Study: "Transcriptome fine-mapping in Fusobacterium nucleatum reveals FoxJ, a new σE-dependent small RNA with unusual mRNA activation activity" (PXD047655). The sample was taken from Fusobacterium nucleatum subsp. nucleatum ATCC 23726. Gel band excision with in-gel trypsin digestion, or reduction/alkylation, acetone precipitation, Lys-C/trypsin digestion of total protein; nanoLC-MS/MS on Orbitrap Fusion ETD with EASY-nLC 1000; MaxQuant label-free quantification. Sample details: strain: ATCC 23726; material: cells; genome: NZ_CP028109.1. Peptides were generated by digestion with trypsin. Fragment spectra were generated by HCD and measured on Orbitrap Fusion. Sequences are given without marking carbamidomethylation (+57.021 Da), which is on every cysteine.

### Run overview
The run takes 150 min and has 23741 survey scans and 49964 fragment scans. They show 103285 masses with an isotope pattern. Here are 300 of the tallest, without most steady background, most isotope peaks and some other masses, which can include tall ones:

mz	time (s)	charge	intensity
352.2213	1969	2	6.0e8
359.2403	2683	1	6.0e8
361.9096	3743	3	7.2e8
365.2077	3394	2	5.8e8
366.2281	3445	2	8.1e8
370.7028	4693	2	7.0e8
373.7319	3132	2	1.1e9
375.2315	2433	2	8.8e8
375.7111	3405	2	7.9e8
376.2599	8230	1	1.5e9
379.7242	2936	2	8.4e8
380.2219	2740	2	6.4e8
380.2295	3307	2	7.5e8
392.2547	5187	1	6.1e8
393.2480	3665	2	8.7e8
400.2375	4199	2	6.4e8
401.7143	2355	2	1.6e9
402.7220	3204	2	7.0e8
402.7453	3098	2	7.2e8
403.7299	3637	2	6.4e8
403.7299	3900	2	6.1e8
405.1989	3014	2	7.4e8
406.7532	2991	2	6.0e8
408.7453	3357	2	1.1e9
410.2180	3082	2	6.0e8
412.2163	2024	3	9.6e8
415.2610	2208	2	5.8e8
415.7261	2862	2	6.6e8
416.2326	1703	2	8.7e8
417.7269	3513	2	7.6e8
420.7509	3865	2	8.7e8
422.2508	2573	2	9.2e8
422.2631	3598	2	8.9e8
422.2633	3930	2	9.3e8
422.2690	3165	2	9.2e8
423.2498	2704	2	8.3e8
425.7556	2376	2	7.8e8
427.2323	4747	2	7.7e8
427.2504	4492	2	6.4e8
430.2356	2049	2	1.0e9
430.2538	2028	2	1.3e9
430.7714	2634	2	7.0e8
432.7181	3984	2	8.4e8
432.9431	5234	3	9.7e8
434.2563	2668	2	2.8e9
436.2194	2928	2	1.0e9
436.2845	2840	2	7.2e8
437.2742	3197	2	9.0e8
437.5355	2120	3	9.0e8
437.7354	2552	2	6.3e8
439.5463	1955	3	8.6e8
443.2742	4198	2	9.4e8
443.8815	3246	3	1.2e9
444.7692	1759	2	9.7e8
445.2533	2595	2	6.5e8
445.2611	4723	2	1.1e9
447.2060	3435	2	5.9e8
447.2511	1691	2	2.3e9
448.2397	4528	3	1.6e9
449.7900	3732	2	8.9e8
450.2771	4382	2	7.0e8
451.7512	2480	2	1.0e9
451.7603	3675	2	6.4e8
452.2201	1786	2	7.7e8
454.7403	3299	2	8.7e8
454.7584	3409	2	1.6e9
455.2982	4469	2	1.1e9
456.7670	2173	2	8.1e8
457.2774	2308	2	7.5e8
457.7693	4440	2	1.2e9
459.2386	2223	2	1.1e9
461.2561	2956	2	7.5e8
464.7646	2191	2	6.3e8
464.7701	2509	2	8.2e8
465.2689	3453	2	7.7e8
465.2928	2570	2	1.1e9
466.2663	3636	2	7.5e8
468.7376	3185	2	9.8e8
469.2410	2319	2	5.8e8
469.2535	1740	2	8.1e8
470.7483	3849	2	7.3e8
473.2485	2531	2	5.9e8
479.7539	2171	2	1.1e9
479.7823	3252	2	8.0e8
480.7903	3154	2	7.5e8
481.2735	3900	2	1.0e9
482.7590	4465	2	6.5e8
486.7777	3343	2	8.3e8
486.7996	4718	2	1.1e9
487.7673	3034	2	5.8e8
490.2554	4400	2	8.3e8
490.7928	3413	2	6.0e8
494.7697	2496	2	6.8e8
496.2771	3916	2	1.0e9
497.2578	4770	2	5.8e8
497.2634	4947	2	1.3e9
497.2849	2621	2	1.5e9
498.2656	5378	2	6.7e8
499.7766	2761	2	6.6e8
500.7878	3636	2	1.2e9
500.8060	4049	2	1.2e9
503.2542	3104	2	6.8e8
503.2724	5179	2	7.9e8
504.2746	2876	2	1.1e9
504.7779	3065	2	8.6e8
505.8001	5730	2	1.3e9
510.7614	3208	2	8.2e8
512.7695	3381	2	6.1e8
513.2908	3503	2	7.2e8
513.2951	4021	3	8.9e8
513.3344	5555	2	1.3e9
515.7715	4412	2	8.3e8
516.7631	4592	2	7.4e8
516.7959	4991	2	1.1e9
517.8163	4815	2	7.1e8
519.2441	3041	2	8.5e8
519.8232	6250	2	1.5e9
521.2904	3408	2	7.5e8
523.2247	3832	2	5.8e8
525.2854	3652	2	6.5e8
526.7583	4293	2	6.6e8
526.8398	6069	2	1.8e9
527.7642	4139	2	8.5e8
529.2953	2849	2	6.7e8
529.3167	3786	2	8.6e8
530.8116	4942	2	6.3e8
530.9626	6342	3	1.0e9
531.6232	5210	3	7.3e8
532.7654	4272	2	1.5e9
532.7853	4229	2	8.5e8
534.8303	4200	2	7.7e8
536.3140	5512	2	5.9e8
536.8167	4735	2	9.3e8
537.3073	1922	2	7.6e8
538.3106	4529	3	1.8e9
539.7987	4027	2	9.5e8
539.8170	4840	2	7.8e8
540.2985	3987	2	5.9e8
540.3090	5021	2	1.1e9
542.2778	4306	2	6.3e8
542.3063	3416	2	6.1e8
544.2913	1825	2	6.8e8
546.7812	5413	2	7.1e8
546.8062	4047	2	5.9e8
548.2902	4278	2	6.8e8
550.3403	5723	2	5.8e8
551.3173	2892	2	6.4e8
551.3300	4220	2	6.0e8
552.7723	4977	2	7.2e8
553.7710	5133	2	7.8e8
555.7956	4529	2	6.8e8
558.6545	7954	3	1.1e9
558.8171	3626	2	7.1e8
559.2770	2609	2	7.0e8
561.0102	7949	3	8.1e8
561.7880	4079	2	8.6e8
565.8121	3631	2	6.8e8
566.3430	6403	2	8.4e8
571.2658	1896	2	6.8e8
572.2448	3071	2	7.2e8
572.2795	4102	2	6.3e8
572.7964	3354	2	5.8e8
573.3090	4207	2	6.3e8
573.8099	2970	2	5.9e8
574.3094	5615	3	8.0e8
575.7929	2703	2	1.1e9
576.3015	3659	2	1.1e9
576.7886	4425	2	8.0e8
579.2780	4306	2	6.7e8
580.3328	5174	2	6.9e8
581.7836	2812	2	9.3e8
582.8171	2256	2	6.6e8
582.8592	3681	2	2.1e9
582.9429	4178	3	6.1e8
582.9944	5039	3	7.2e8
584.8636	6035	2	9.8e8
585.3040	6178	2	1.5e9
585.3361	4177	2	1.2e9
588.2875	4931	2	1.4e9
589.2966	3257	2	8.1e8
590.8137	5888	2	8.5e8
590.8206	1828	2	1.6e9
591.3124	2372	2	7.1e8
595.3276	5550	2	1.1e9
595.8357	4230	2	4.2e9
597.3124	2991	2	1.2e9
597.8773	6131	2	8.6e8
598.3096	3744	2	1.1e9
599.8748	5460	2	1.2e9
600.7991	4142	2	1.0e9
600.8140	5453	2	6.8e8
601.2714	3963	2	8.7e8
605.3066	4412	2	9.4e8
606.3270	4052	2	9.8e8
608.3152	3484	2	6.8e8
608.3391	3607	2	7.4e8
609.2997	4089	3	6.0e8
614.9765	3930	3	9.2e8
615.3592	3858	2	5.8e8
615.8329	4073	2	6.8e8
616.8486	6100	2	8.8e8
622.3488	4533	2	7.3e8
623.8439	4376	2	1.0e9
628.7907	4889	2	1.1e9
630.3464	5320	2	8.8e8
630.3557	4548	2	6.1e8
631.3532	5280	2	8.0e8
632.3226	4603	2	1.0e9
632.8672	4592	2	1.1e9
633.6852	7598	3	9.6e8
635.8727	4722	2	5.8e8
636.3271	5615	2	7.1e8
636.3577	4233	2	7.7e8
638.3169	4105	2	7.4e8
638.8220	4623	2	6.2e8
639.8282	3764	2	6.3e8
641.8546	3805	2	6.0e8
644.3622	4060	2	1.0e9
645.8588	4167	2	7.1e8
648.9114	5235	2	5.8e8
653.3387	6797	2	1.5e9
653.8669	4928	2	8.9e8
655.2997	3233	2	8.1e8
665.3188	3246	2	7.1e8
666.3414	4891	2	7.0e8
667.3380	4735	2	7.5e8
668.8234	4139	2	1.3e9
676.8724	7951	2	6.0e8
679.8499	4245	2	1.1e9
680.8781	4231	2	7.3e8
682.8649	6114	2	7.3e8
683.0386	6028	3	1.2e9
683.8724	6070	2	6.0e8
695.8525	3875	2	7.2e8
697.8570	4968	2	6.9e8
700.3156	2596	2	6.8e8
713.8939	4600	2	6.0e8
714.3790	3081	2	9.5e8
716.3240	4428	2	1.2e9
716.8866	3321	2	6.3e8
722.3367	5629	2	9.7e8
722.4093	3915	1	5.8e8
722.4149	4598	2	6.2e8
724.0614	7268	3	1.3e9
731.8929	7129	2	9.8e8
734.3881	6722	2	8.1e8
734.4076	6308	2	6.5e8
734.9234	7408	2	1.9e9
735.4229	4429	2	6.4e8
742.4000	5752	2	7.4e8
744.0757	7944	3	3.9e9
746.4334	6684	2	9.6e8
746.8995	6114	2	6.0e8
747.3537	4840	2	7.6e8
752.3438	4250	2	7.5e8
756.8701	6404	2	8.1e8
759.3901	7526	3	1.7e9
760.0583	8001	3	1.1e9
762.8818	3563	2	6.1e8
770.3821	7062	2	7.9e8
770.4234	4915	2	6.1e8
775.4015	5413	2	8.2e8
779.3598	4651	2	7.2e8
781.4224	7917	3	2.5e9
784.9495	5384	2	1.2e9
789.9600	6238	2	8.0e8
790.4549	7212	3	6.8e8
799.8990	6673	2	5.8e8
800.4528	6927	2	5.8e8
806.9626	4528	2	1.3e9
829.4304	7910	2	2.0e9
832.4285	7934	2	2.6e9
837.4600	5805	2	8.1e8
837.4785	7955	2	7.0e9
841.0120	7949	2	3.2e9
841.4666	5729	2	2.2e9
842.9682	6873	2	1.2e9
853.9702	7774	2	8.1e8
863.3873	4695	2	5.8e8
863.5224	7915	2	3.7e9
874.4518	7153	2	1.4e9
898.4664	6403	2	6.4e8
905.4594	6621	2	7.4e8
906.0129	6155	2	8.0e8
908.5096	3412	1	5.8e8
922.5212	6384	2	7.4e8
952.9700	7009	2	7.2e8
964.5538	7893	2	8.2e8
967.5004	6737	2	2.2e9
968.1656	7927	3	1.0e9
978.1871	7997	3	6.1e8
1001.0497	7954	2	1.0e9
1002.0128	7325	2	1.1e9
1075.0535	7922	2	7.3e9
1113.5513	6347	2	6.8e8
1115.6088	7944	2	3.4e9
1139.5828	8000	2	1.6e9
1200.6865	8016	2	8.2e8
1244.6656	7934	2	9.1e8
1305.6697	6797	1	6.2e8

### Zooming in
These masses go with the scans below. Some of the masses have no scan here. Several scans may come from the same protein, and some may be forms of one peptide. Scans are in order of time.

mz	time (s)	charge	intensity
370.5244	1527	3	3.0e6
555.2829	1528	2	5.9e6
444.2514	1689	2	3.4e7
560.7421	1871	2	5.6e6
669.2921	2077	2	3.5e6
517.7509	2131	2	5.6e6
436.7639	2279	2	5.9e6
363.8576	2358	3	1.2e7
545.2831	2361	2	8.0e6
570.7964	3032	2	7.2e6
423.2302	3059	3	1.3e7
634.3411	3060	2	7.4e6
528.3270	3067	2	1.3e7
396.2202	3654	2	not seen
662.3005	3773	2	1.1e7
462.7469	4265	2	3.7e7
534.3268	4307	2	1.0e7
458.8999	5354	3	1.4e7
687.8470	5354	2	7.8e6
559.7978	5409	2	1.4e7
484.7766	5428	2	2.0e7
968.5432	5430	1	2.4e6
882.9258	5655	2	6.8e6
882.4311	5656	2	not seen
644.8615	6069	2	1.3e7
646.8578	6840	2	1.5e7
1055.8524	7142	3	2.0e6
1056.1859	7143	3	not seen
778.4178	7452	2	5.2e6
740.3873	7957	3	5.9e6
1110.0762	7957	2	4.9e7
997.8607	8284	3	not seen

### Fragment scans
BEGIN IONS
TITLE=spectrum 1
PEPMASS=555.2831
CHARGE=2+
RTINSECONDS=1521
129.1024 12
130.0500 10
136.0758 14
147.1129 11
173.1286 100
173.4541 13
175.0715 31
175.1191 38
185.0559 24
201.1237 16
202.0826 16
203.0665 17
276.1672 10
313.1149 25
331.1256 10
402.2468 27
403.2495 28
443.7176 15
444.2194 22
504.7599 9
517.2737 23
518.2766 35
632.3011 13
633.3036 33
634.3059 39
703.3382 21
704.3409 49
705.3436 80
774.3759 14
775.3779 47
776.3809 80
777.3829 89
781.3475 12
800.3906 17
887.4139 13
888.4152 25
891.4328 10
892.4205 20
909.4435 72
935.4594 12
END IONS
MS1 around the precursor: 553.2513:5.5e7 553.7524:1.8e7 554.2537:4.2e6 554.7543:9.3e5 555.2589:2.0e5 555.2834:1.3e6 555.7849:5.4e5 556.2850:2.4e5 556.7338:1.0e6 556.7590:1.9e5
Annotation: y1 = 147.1129, y7 = 909.4435, y8^2 = 504.7599, b2 = 201.1237, b7 = 800.3906, y1-H2O = 129.1024, y7-H2O = 891.4328, y7-NH3 = 892.4205, a2 = 173.1286, immonium Y = 136.0758
Top candidate: TVAERENYK
Reliability: confident

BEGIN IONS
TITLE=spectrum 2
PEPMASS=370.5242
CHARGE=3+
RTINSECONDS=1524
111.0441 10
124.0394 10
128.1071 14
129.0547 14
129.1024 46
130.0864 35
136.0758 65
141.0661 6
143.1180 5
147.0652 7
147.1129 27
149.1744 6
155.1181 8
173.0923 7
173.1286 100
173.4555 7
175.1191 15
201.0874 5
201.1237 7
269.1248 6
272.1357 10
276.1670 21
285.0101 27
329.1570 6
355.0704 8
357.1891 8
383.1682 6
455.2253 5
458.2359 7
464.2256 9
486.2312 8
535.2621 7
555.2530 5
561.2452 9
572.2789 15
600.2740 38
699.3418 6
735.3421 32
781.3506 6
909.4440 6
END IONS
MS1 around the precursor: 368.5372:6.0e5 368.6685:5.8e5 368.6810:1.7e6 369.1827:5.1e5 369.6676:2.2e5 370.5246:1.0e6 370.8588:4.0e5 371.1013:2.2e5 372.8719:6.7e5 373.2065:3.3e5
The same neutral mass as scan 1, in a different charge state and at about the same time. Shared peaks include scan 1's b2, y1 and y7.
Annotation: y1 = 147.1129, y7 = 909.4440, y7^2 = 455.2253, b2 = 201.1237, y1-H2O = 129.1024, y1-NH3 = 130.0864, a2 = 173.1286, internal AER = 357.1891, internal AERE = 486.2312, immonium Y = 136.0758
Top candidate: TVAERENYK
Reliability: probable

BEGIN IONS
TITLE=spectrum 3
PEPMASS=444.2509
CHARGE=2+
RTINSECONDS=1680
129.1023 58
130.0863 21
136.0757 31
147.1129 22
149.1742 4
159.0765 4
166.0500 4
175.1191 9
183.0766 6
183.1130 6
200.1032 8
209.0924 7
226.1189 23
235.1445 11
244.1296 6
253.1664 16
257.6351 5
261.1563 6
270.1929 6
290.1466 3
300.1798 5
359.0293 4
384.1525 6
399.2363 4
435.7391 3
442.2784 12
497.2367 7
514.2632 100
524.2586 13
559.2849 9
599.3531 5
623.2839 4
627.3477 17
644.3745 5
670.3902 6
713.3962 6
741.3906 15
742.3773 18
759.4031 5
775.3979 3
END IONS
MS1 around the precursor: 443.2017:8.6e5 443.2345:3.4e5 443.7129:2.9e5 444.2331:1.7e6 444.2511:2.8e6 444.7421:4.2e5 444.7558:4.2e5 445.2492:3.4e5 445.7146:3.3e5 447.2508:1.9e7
Annotation: y1 = 147.1129, y2 = 261.1563, b2 = 270.1929, b3 = 399.2363, b4 = 514.2632, b4^2 = 257.6351, b5 = 627.3477, b6 = 741.3906, y1-H2O = 129.1023, y1-NH3 = 130.0863, y2-NH3 = 244.1296, b2-NH3 = 253.1664, b4-NH3 = 497.2367, a5 = 599.3531, a6 = 713.3962, precursor-NH3^2 = 435.7391
Top candidate: LREDLNK
Reliability: likely

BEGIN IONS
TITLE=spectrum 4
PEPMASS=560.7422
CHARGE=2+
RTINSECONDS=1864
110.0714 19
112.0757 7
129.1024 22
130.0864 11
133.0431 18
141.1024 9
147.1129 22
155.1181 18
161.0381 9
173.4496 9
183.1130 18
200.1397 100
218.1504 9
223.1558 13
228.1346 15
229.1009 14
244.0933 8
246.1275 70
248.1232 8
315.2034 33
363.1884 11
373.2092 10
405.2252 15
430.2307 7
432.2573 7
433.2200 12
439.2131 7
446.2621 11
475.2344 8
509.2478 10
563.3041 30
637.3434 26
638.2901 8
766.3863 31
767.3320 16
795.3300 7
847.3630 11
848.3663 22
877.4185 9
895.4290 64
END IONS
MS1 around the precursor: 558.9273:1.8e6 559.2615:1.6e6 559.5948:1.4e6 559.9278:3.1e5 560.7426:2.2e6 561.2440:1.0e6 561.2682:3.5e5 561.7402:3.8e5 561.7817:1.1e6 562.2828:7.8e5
Annotation: y1 = 147.1129, y2 = 218.1504, y3 = 315.2034, y4 = 475.2344, y7 = 847.3630, y1-H2O = 129.1024, y1-NH3 = 130.0864, y2-H2O = 200.1397, a1 = 133.0431, a2 = 246.1275
Top candidate: CINEECPAK
Reliability: confident

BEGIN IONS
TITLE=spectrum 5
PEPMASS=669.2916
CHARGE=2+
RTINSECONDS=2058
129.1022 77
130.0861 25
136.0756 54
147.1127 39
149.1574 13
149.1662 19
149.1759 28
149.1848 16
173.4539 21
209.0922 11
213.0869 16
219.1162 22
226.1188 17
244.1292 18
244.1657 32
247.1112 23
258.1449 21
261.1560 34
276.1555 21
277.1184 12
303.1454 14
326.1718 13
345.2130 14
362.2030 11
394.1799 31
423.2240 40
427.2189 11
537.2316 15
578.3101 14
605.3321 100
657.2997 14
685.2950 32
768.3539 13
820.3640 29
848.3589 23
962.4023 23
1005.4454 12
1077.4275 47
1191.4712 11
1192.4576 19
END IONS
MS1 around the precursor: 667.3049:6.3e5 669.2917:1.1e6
Annotation: y1 = 147.1127, y2 = 261.1560, b5 = 685.2950, b6 = 848.3589, b7 = 962.4023, b8 = 1077.4275, b9 = 1191.4712, y1-H2O = 129.1022, y1-NH3 = 130.0861, y2-NH3 = 244.1292, b2-NH3 = 303.1454, a5 = 657.2997, a6 = 820.3640, immonium Y = 136.0756
Top candidate: YRDSYYNDNK
Reliability: confident

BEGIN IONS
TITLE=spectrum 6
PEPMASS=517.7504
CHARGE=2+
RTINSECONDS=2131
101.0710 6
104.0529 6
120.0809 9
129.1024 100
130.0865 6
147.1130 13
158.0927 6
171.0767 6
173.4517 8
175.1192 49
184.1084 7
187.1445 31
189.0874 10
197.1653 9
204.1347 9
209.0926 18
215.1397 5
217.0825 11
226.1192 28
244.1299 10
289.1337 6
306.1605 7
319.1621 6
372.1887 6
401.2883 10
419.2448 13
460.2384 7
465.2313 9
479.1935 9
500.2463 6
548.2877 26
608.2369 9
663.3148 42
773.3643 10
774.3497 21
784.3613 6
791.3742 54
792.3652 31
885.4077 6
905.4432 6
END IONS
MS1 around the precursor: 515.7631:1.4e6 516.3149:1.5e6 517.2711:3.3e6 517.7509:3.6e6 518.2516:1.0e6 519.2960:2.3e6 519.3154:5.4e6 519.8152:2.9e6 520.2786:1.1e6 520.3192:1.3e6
Annotation: y1 = 175.1192, y2 = 306.1605, y3 = 419.2448, y4 = 548.2877, y5 = 663.3148, y6 = 791.3742, y7^2 = 460.2384, b2 = 244.1299, b3 = 372.1887, y1-NH3 = 158.0927, y2-NH3 = 289.1337, y6-H2O = 773.3643, y6-NH3 = 774.3497, b2-H2O = 226.1192, immonium Q = 101.0710, immonium M = 104.0529
Top candidate: DKQDELMR
Reliability: confident
Likely also present: KIAIECDGK/2 at m/z 517.27, with y1 = 147.1130, y2 = 204.1347, y3 = 319.1621, y4 = 479.1935, y5 = 608.2369, y8 = 905.4432

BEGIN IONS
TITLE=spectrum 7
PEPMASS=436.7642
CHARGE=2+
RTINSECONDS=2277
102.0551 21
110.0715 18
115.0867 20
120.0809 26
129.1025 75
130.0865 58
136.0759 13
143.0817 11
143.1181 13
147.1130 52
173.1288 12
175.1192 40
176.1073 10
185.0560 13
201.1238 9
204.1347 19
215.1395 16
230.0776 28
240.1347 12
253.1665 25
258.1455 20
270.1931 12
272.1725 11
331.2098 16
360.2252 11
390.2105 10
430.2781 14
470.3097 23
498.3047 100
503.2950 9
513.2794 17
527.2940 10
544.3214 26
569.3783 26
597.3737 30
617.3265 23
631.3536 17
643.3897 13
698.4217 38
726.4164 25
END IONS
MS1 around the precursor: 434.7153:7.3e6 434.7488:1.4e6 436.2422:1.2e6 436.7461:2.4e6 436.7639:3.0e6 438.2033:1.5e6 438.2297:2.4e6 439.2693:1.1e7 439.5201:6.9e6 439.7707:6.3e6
Annotation: y1 = 147.1130, b2 = 270.1931, b4 = 498.3047, b5 = 597.3737, b6 = 726.4164, y1-H2O = 129.1025, y1-NH3 = 130.0865, y2-H2O = 258.1455, b2-NH3 = 253.1665, a4 = 470.3097, a5 = 569.3783, a6 = 698.4217, immonium E = 102.0551
Top candidate: LRVEVEK
Reliability: confident

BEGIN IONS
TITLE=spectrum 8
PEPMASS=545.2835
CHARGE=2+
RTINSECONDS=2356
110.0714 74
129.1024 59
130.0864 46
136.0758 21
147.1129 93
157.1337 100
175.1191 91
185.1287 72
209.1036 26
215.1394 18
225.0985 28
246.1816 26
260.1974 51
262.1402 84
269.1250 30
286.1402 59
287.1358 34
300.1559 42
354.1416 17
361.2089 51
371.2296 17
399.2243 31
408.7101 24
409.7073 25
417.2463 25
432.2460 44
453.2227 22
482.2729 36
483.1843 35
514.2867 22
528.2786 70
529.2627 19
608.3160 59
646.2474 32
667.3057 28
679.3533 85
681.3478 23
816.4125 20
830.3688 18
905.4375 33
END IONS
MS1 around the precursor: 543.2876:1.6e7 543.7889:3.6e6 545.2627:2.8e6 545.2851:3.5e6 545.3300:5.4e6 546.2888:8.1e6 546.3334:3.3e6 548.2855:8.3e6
Annotation: y1 = 147.1129, y2 = 260.1974, y5 = 681.3478, y6^2 = 409.7073, y7 = 905.4375, y7^2 = 453.2227, b2 = 185.1287, b6 = 667.3057, b7 = 830.3688, y1-H2O = 129.1024, y1-NH3 = 130.0864, a2 = 157.1337, internal SHE = 354.1416, internal SHEE = 483.1843, immonium H = 110.0714, immonium Y = 136.0758
Top candidate: AISHEEYIK
Reliability: confident

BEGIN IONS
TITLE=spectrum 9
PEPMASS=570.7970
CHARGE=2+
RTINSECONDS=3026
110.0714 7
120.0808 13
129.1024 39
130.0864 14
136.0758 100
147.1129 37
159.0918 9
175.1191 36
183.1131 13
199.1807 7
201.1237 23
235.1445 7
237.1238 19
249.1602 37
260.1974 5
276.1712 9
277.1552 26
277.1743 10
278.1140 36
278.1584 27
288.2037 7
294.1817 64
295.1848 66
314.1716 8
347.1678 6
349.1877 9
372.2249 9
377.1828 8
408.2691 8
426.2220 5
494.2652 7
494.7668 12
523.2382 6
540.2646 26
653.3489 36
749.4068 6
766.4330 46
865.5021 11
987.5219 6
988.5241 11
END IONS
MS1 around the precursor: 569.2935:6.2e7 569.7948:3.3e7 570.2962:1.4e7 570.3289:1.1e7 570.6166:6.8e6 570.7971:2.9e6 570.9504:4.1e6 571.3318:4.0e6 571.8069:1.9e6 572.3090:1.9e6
Annotation: none made
Top candidate: unassigned

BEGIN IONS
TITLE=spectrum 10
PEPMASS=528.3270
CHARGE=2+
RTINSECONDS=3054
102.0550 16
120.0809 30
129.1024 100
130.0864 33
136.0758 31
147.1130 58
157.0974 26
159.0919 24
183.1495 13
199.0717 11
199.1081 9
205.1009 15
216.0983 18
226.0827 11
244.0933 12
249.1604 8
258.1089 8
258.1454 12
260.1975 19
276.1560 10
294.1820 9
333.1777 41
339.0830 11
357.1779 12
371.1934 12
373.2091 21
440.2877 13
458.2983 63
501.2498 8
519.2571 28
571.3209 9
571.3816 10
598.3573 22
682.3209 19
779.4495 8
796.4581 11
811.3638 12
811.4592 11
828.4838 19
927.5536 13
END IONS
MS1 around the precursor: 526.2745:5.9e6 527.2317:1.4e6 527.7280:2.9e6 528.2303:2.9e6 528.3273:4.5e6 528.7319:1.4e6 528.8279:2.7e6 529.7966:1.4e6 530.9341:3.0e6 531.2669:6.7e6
Annotation: y1 = 147.1130, y2 = 260.1975, y4 = 458.2983, y5 = 571.3816, y7 = 828.4838, y8 = 927.5536, b5 = 598.3573, b7 = 796.4581, y1-H2O = 129.1024, y1-NH3 = 130.0864, y4-H2O = 440.2877, y7-NH3 = 811.4592, internal VQE = 357.1779, internal QEI = 371.1934, immonium E = 102.0550
Top candidate: KVQEIPTIK
Reliability: confident
Likely also present: NEEYWGEK/2 at m/z 527.73, with b2 = 244.0933, y2 = 276.1560, y3 = 333.1777, y4 = 519.2571, y5 = 682.3209, y6 = 811.3638

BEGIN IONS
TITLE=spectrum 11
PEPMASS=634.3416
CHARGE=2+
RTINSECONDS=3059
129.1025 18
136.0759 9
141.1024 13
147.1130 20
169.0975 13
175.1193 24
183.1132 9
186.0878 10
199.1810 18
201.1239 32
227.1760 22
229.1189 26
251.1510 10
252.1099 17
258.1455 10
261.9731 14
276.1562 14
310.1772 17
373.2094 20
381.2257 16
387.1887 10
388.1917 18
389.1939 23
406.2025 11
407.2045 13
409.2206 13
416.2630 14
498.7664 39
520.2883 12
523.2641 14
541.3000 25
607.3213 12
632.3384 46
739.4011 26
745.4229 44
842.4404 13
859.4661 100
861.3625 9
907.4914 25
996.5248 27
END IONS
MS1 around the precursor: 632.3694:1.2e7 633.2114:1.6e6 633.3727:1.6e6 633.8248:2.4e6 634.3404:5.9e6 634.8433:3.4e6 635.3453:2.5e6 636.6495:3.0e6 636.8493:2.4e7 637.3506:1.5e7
Annotation: y1 = 175.1193, y3 = 416.2630, y5 = 632.3384, y6 = 745.4229, y7 = 859.4661, y8 = 996.5248, y8^2 = 498.7664, b4 = 409.2206, b5 = 523.2641, y7-NH3 = 842.4404, a4 = 381.2257, internal SL-H2O = 183.1132, internal SL = 201.1239, internal LH = 251.1510, internal HN = 252.1099
Top candidate: ASLHNISEIQR
Reliability: confident
Likely also present: EVMPAPTPAPEK/2 at m/z 633.82, with y1 = 147.1130, b2 = 229.1189, y2 = 276.1562, y3 = 373.2094, y5 = 541.3000, y7 = 739.4011, y9 = 907.4914

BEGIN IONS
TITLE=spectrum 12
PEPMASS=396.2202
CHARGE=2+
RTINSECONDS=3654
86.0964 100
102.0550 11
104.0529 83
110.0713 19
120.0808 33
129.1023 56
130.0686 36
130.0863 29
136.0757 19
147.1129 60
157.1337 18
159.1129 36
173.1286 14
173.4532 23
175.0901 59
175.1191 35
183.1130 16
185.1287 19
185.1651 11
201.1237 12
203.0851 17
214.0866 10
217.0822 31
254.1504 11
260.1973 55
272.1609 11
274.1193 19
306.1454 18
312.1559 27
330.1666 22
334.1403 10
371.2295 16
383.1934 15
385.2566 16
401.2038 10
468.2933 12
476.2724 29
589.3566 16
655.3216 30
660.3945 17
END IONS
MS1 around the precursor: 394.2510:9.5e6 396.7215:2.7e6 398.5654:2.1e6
Annotation: y1 = 147.1129, y2 = 260.1973, y4 = 476.2724, y5 = 589.3566, y6 = 660.3945, b2 = 203.0851, y1-H2O = 129.1023, y1-NH3 = 130.0863, y3-H2O = 371.2295, a2 = 175.0901, internal AL-CO = 157.1337, internal LS-CO = 173.1286, internal LS-H2O = 183.1130, internal AL = 185.1287, internal LS = 201.1237, internal SE = 217.0822, internal ALS-H2O = 254.1504, internal ALS = 272.1609, internal LSE-H2O = 312.1559, internal LSE = 330.1666, internal ALSE = 401.2038, immonium L/I = 86.0964, immonium E = 102.0550, immonium M = 104.0529
Top candidate: MALSELK
Reliability: confident

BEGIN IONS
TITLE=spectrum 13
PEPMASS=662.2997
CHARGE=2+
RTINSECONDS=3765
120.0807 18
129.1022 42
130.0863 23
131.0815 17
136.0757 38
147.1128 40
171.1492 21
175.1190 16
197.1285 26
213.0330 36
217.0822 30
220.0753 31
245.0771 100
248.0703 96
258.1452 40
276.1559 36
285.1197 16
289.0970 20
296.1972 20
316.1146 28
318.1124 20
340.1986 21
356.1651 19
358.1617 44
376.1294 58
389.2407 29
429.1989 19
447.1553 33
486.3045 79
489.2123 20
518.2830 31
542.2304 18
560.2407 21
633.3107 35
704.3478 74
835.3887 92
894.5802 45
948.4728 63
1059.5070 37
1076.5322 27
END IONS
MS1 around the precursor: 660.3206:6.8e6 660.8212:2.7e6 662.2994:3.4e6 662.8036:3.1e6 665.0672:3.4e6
Annotation: y1 = 147.1128, y2 = 276.1559, y3 = 389.2407, y4 = 518.2830, y5 = 633.3107, y6 = 704.3478, y7 = 835.3887, y8 = 948.4728, y9 = 1076.5322, b2 = 248.0703, b3 = 376.1294, b4 = 489.2123, y1-H2O = 129.1022, y1-NH3 = 130.0863, y2-H2O = 258.1452, y9-NH3 = 1059.5070, a2 = 220.0753, internal DE-CO = 217.0822, internal DE = 245.0771, internal CQ = 289.0970, internal ADE = 316.1146, internal MAD = 318.1124, internal DEI = 358.1617, internal ADEI = 429.1989, internal MADE = 447.1553
Top candidate: SCQLMADEIEK
Reliability: confident

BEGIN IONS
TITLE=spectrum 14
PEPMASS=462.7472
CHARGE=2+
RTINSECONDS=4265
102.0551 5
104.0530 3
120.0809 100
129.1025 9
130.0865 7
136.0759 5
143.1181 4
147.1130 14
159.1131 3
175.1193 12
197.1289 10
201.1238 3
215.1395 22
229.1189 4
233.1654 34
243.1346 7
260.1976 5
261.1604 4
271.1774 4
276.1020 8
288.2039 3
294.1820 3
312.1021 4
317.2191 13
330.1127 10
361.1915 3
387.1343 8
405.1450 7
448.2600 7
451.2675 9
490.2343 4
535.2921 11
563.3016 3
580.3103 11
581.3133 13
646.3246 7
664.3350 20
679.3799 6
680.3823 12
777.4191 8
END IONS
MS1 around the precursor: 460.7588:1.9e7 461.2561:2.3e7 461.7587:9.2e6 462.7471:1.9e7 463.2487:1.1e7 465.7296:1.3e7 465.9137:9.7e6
Annotation: y1 = 147.1130, y2 = 260.1976, y3 = 317.2191, y4 = 448.2600, y5 = 535.2921, y6 = 664.3350, y7 = 777.4191, b2 = 261.1604, y1-H2O = 129.1025, y1-NH3 = 130.0865, y6-H2O = 646.3246, a2 = 233.1654, internal LE-CO = 215.1395, internal LE = 243.1346, internal SMG = 276.1020, internal ESMG = 405.1450, immonium E = 102.0551, immonium M = 104.0530, immonium F = 120.0809
Top candidate: FLESMGIK
Reliability: confident

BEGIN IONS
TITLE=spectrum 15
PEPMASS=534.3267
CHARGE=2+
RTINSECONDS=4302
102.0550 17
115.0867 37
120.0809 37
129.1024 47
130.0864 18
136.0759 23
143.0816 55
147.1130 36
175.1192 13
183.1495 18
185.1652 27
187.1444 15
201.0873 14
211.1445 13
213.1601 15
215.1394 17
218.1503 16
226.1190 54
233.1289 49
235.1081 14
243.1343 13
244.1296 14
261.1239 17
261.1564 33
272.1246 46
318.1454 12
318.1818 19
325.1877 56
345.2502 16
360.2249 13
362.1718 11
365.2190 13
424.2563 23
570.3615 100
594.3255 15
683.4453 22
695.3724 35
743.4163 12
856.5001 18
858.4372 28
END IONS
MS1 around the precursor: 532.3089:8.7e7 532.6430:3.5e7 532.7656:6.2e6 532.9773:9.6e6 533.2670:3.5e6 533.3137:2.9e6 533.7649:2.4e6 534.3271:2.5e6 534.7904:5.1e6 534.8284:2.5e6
Annotation: y1 = 147.1130, y3 = 345.2502, y5 = 570.3615, y6 = 683.4453, b2 = 143.0816, b3 = 272.1246, y1-H2O = 129.1024, y1-NH3 = 130.0864, a2 = 115.0867, a3 = 244.1296, internal PQV = 325.1877, internal PQVV = 424.2563, immonium E = 102.0550
Top candidate: AAEIIPQVVK
Reliability: confident
Likely also present: LPYTSFVNK/2 at m/z 534.79, with b2 = 211.1445, y2 = 261.1564, y3 = 360.2249, y5 = 594.3255, y6 = 695.3724, y7 = 858.4372

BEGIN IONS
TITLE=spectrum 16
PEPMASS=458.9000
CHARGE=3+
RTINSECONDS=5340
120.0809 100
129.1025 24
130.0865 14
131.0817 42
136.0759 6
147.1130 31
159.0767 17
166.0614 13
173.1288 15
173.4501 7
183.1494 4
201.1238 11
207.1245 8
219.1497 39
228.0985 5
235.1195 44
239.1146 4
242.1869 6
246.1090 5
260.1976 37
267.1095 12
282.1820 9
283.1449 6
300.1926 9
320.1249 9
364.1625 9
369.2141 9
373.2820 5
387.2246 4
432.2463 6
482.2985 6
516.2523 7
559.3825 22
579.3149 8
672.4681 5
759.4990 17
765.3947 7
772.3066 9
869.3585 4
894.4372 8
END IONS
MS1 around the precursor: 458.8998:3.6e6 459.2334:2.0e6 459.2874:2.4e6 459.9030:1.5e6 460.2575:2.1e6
Annotation: y1 = 147.1130, y2 = 260.1976, y4 = 432.2463, y5 = 579.3149, y6 = 765.3947, y7 = 894.4372, y8^2 = 516.2523, y1-H2O = 129.1025, y1-NH3 = 130.0865, y2-H2O = 242.1869, a2 = 219.1497, internal PH-CO = 207.1245, internal PH = 235.1195, internal HE-CO = 239.1146, internal HE = 267.1095, internal FGD = 320.1249, internal PHE = 364.1625, immonium F = 120.0809
Top candidate: FVPHEWFGDLK
Reliability: confident
Likely also present: SASIVSLLK/2 at m/z 459.29, with b2 = 159.0767, b3 = 246.1090, y3 = 373.2820, y5 = 559.3825, y6 = 672.4681, y7 = 759.4990

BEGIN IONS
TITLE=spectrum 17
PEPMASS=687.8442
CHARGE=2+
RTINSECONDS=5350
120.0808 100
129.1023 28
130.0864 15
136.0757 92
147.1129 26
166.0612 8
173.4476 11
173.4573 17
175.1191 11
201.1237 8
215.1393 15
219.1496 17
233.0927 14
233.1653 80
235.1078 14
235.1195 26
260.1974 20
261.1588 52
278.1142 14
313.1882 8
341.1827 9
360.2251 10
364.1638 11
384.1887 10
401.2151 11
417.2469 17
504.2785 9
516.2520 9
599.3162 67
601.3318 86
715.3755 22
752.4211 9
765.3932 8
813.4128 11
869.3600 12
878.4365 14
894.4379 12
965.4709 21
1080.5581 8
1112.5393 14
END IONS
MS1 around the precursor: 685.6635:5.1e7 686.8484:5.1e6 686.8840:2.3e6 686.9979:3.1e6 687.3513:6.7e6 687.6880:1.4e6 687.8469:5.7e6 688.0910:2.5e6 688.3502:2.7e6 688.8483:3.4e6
Same neutral mass as scan 16, at another charge and at about the same time. Shared peaks include scan 16's y1, y2, y6, y7 and y8^2.
Annotation: y1 = 147.1129, y2 = 260.1974, y6 = 765.3932, y7 = 894.4379, y8^2 = 516.2520, y1-H2O = 129.1023, y1-NH3 = 130.0864, a2 = 219.1496, internal PHE = 364.1638, immonium F = 120.0808
Top candidate: FVPHEWFGDLK
Reliability: confident
Likely also present: LFFSYNPSGVGGK/2 at m/z 686.85, with b2 = 261.1588, y4 = 360.2251, y5 = 417.2469, y6 = 504.2785, y7 = 601.3318, y8 = 715.3755, y9 = 878.4365, y10 = 965.4709, b10 = 1112.5393

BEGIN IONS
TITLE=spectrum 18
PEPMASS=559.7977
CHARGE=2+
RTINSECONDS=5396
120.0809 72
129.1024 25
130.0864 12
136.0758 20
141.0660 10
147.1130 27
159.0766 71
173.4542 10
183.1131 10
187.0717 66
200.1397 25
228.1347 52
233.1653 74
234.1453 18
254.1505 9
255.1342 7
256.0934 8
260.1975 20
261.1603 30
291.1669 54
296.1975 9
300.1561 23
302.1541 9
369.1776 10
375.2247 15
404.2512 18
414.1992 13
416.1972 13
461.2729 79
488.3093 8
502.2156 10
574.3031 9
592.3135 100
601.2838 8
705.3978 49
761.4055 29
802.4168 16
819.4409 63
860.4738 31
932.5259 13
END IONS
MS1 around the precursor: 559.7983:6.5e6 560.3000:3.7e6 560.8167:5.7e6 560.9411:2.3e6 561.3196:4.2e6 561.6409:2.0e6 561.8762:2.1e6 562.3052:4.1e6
Annotation: y1 = 147.1130, y2 = 234.1453, y3 = 291.1669, y4 = 404.2512, y5 = 461.2729, y6 = 592.3135, y7 = 705.3978, y8 = 819.4409, y9 = 932.5259, b2 = 187.0717, b3 = 300.1561, b4 = 414.1992, y1-H2O = 129.1024, y1-NH3 = 130.0864, y6-H2O = 574.3031, y8-NH3 = 802.4168, a2 = 159.0766, internal LN-CO = 200.1397, internal LN = 228.1347, internal IMG = 302.1541, internal NIMG = 416.1972
Top candidate: DALNIMGLGSK
Reliability: confident

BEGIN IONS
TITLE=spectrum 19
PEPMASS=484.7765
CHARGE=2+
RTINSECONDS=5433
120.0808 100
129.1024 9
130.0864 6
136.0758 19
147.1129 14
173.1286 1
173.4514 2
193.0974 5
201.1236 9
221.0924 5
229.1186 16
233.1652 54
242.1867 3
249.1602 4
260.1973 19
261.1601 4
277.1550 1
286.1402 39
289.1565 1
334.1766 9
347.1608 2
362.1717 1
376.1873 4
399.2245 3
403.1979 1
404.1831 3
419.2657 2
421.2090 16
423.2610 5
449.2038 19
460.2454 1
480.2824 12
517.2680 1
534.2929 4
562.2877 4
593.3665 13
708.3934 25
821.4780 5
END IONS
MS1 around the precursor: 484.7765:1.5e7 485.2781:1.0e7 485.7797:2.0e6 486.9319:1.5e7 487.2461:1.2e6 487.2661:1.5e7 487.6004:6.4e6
Annotation: y1 = 147.1129, y2 = 260.1973, y3 = 423.2610, y4 = 480.2824, y5 = 593.3665, y6 = 708.3934, y7 = 821.4780, b2 = 261.1601, b3 = 376.1873, y1-H2O = 129.1024, y1-NH3 = 130.0864, y2-H2O = 242.1867, a2 = 233.1652, internal GY-CO = 193.0974, internal ID-CO = 201.1236, internal GY = 221.0924, internal ID = 229.1186, internal YI-CO = 249.1602, internal YI = 277.1550, internal DLG = 286.1402, internal LGY = 334.1766, internal IDLG = 399.2245, internal DLGY = 449.2038, immonium F = 120.0808, immonium Y = 136.0758
Top candidate: FIDLGYIK
Reliability: confident

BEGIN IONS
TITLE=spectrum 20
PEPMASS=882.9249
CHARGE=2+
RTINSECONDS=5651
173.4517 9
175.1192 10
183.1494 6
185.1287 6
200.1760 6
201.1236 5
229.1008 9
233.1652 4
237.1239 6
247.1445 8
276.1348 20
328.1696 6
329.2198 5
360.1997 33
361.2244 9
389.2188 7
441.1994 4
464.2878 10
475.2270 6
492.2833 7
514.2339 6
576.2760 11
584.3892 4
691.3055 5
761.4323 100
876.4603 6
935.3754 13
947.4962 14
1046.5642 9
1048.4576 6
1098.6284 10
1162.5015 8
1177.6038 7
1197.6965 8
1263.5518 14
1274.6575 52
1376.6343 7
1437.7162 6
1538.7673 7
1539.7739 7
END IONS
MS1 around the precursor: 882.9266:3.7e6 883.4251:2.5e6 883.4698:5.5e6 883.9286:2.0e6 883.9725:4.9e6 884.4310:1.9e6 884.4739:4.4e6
Annotation: y1 = 175.1192, y4 = 360.1997, y5 = 475.2270, y6 = 576.2760, y7 = 691.3055, y9 = 935.3754, y10 = 1048.4576, y11 = 1162.5015, y12 = 1263.5518, y13 = 1376.6343, b3 = 276.1348, b4 = 389.2188, a4 = 361.2244
Top candidate: AGFILTNIEDDTN[Deamidated]GAGR
Reliability: confident

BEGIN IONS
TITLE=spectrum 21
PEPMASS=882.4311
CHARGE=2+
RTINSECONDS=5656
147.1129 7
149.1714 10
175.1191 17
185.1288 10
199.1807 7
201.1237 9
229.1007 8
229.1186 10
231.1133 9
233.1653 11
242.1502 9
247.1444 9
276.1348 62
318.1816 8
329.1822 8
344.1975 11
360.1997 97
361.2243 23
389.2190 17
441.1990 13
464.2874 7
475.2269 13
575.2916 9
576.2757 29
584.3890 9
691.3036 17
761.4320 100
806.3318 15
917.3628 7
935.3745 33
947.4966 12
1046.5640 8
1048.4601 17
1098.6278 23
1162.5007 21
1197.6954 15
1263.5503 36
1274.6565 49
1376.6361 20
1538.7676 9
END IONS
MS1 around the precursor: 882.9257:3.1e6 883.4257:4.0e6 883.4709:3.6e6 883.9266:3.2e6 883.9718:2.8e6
Against scan 20, the neutral mass is about 0.99 Da lighter. Recurring here: scan 20's b3, b4, y1 and y4. Shifted by that mass: scan 20's y6 to 575.2916.
Annotation: y1 = 175.1191, y4 = 360.1997, y6 = 575.2916, b3 = 276.1348, b4 = 389.2190, y9-NH3 = 917.3628, a4 = 361.2243, internal GFI = 318.1816, internal LTN = 329.1822
Top candidate: AGFILTNIEDDTNGAGR
Reliability: probable

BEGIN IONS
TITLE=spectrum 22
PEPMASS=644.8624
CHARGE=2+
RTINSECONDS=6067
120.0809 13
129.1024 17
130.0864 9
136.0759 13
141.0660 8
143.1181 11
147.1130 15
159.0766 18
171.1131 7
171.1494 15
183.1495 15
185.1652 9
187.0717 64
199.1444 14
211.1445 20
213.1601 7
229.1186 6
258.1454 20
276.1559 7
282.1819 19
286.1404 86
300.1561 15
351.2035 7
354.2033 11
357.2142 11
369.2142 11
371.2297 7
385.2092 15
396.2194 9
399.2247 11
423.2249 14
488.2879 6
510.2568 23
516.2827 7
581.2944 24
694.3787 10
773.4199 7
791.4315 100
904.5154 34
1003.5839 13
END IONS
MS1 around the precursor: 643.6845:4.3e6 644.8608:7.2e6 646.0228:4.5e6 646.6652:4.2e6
Annotation: y1 = 147.1130, y2 = 276.1559, y3 = 423.2249, y4 = 510.2568, y5 = 581.2944, y6 = 694.3787, y7 = 791.4315, y7^2 = 396.2194, y8 = 904.5154, y9 = 1003.5839, b2 = 187.0717, b3 = 286.1404, b4 = 385.2092, y1-H2O = 129.1024, y1-NH3 = 130.0864, y7-H2O = 773.4199, a2 = 159.0766, a3 = 258.1454, a4 = 357.2142, internal VV-CO = 171.1494, internal LP-CO = 183.1495, internal VL-CO = 185.1652, internal VV = 199.1444, internal LP = 211.1445, internal VL = 213.1601, internal EV = 229.1186, internal PLA = 282.1819, internal PLAS = 369.2142, internal PLASF = 516.2827, immonium F = 120.0809
Top candidate: GEVVLPLASFEK
Reliability: confident

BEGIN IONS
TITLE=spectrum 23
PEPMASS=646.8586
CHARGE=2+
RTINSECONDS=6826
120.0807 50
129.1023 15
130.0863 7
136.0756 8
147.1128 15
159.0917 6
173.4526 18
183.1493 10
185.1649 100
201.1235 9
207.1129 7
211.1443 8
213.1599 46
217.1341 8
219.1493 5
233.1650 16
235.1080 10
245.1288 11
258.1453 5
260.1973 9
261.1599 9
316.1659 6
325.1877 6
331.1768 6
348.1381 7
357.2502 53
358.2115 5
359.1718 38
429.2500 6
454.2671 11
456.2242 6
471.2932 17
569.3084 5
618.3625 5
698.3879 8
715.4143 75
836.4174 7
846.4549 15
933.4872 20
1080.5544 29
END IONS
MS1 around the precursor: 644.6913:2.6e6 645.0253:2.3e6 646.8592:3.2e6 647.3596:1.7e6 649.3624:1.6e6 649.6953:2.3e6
Annotation: y1 = 147.1128, y2 = 260.1973, y3 = 357.2502, y4 = 471.2932, y5 = 618.3625, y6 = 715.4143, y6^2 = 358.2115, y7 = 846.4549, y8 = 933.4872, y9 = 1080.5544, b2 = 213.1599, y1-H2O = 129.1023, y1-NH3 = 130.0863, y4-NH3 = 454.2671, y6-NH3 = 698.3879, b4-H2O = 429.2500, a2 = 185.1649, internal PL-CO = 183.1493, internal FS-CO = 207.1129, internal PL = 211.1443, internal PF-CO = 217.1341, internal FS = 235.1080, internal PF = 245.1288, internal NPL = 325.1877, internal PFN = 359.1718, internal PFNP = 456.2242, internal PFNPL = 569.3084, immonium F = 120.0807
Top candidate: IVFSMPFNPLK
Reliability: confident

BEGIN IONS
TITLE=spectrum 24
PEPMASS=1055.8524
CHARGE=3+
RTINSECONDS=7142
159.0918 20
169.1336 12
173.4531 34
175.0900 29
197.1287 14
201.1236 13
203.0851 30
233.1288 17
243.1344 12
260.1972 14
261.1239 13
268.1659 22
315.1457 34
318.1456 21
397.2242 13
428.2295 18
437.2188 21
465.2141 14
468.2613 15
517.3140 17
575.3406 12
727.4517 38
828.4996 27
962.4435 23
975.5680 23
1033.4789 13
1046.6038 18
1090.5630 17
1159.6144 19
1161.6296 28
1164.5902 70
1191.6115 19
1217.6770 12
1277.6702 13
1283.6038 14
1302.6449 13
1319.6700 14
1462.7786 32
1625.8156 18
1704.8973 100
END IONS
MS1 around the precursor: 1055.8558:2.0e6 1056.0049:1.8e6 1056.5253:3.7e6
Annotation: y2 = 260.1972, y5 = 575.3406, y10 = 1090.5630, y11 = 1191.6115, y12 = 1319.6700, b11 = 1283.6038, y12-NH3 = 1302.6449
Top candidate: FVKDEMEGSIFPYGFVQTSAELDDTVIK
Reliability: possible

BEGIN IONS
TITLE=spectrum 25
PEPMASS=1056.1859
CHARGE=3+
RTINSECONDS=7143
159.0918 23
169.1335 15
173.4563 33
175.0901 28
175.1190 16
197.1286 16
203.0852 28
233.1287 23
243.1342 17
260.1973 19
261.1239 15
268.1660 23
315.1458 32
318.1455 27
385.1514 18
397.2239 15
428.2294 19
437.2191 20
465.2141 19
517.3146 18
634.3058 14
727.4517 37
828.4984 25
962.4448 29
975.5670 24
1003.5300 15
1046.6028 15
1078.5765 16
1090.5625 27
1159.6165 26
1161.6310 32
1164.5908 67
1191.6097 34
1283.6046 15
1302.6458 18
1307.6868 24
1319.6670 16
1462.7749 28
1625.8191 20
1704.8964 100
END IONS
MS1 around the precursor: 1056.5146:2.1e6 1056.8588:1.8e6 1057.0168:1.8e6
Annotation: y2 = 260.1973, y9 = 1003.5300, y10 = 1090.5625, y11 = 1191.6097, y12 = 1319.6670, b11 = 1283.6046, y12-NH3 = 1302.6458
Top candidate: FVKDEMEGSIFPYGFVQTSAELDDTVIK via the M+1 peak
Reliability: possible

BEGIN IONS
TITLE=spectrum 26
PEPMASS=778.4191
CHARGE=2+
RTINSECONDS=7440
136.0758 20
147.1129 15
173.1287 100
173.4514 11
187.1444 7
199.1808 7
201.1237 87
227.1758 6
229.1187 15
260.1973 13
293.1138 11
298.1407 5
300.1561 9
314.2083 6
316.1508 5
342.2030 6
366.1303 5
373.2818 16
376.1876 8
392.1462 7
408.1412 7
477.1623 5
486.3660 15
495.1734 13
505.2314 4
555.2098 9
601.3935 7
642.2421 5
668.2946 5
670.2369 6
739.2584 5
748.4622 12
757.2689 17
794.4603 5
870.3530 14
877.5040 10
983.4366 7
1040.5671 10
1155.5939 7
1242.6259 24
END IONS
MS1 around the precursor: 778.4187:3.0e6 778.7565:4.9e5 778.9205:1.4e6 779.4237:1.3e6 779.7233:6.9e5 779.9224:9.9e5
Annotation: y1 = 147.1129, y2 = 260.1973, y3 = 373.2818, y4 = 486.3660, y5 = 601.3935, y6 = 748.4622, y7 = 877.5040, y8 = 1040.5671, y9 = 1155.5939, y10 = 1242.6259, b2 = 201.1237, b3 = 314.2083, a2 = 173.1287, internal LI-CO = 199.1808, internal LI = 227.1758, internal DI = 229.1187, internal YE = 293.1138, internal ISD-H2O = 298.1407, internal ISD = 316.1508, internal DIL = 342.2030, internal SDY = 366.1303, internal FDI = 376.1876, internal EFD = 392.1462, internal DYE = 408.1412, internal SDYE = 495.1734, internal EFDI = 505.2314, internal DYEF = 555.2098, immonium Y = 136.0758
Top candidate: SLISDYEFDILLK
Reliability: confident

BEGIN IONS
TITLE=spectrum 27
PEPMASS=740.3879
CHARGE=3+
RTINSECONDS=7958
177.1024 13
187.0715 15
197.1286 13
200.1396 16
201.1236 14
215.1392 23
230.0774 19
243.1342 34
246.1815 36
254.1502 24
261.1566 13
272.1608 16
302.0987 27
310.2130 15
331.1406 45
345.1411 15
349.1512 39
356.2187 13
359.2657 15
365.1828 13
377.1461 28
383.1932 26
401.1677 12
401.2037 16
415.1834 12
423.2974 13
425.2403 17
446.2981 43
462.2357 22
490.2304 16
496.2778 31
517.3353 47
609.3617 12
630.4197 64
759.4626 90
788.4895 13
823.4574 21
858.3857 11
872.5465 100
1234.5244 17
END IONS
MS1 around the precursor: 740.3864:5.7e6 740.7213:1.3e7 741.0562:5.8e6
Annotation: y2 = 246.1815, y3 = 359.2657, y4 = 446.2981, y5 = 517.3353, y6 = 630.4197, y7 = 759.4626, y8 = 872.5465, b3 = 230.0774, b4 = 377.1461, b5 = 490.2304, b12 = 1234.5244, y4-NH3^2 = 215.1392, a4 = 349.1512, a5 = 462.2357, internal GE = 187.0715, internal VT = 201.1236, internal LE = 243.1342, internal IAS-H2O = 254.1502, internal IAS = 272.1608, internal GED = 302.0987, internal TEN = 345.1411, internal ILE = 356.2187, internal GEDV = 401.1677, internal EIAS = 401.2037, internal IGED = 415.1834
Top candidate: GDGFIGEDVTENILEIASIVK
Reliability: confident

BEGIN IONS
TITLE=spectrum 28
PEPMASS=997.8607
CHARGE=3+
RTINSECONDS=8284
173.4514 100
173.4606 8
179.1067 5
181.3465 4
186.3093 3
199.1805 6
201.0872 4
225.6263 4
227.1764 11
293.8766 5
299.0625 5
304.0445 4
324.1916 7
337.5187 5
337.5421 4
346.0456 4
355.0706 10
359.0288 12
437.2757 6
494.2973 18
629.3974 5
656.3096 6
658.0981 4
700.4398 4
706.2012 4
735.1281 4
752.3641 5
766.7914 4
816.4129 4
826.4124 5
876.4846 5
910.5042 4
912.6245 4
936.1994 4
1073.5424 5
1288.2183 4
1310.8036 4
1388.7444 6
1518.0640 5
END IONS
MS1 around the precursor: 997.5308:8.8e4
Annotation: none made
Top candidate: unknown

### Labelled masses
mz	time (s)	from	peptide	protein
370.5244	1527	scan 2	TVAERENYK	Methyltransferase domain protein (D5REZ1)
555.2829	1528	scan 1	TVAERENYK	Methyltransferase domain protein (D5REZ1)
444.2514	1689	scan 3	LREDLNK (uncertain)	ligA, if the peptide is right
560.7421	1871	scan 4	CINEECPAK	ligA
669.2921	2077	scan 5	YRDSYYNDNK	ligA
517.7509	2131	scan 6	DKQDELMR	atpD
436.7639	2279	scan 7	LRVEVEK	atpD
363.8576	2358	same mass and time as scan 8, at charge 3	AISHEEYIK	Methyltransferase domain protein (D5REZ1)
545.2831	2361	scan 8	AISHEEYIK	Methyltransferase domain protein (D5REZ1)
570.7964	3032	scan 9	not assigned	-
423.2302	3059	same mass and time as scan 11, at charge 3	ASLHNISEIQR	ligA
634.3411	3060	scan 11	ASLHNISEIQR	ligA
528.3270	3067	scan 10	KVQEIPTIK	a variant or close relative of ligA
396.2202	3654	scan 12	MALSELK	atpD
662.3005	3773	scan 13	SCQLMADEIEK	atpD
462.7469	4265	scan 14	FLESMGIK	ligA
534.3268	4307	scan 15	AAEIIPQVVK	ligA
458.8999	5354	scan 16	FVPHEWFGDLK	Methyltransferase domain protein (D5REZ1)
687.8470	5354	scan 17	FVPHEWFGDLK	Methyltransferase domain protein (D5REZ1)
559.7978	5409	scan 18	DALNIMGLGSK	ligA
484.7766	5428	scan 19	FIDLGYIK	ligA
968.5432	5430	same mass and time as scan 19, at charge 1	FIDLGYIK	ligA
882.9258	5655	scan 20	AGFILTNIEDDTN[Deamidated]GAGR	Methyltransferase domain protein (D5REZ1)
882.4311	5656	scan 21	AGFILTNIEDDTNGAGR	Methyltransferase domain protein (D5REZ1)
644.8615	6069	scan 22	GEVVLPLASFEK	ligA
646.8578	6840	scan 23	IVFSMPFNPLK	Methyltransferase domain protein (D5REZ1)
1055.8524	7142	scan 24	FVKDEMEGSIFPYGFVQTSAELDDTVIK (uncertain)	a variant or close relative of atpD, if the peptide is right
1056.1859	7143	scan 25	FVKDEMEGSIFPYGFVQTSAELDDTVIK via the M+1 peak (uncertain)	a variant or close relative of atpD, if the peptide is right
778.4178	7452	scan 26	SLISDYEFDILLK	ligA
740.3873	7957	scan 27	GDGFIGEDVTENILEIASIVK	ligA
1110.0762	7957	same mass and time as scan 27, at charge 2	GDGFIGEDVTENILEIASIVK	ligA
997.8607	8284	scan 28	not assigned	-

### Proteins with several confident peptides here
- Scans 1, 2, 8, 16, 17, 20, 21 and 23: 5 peptides of Methyltransferase domain protein (HMPREF0397_1776, D5REZ1). These scans cover residues 25-33, 48-58, 98-106, 176-186 and 217-233 of its 249 residues.
- Scans 4, 5, 10, 11, 14, 15, 18, 19, 22, 26 and 27: 11 peptides of DNA ligase (ligA, Q8RI94) or of its close relatives. Scan 3 may belong here too.
- Scans 6, 7, 12 and 13: 4 peptides of V-type ATP synthase subunit D (atpD, Q8RI80). These scans cover residues 11-17, 32-39, 51-57 and 152-162 of its 211 residues. Scans 24 and 25 may belong here too.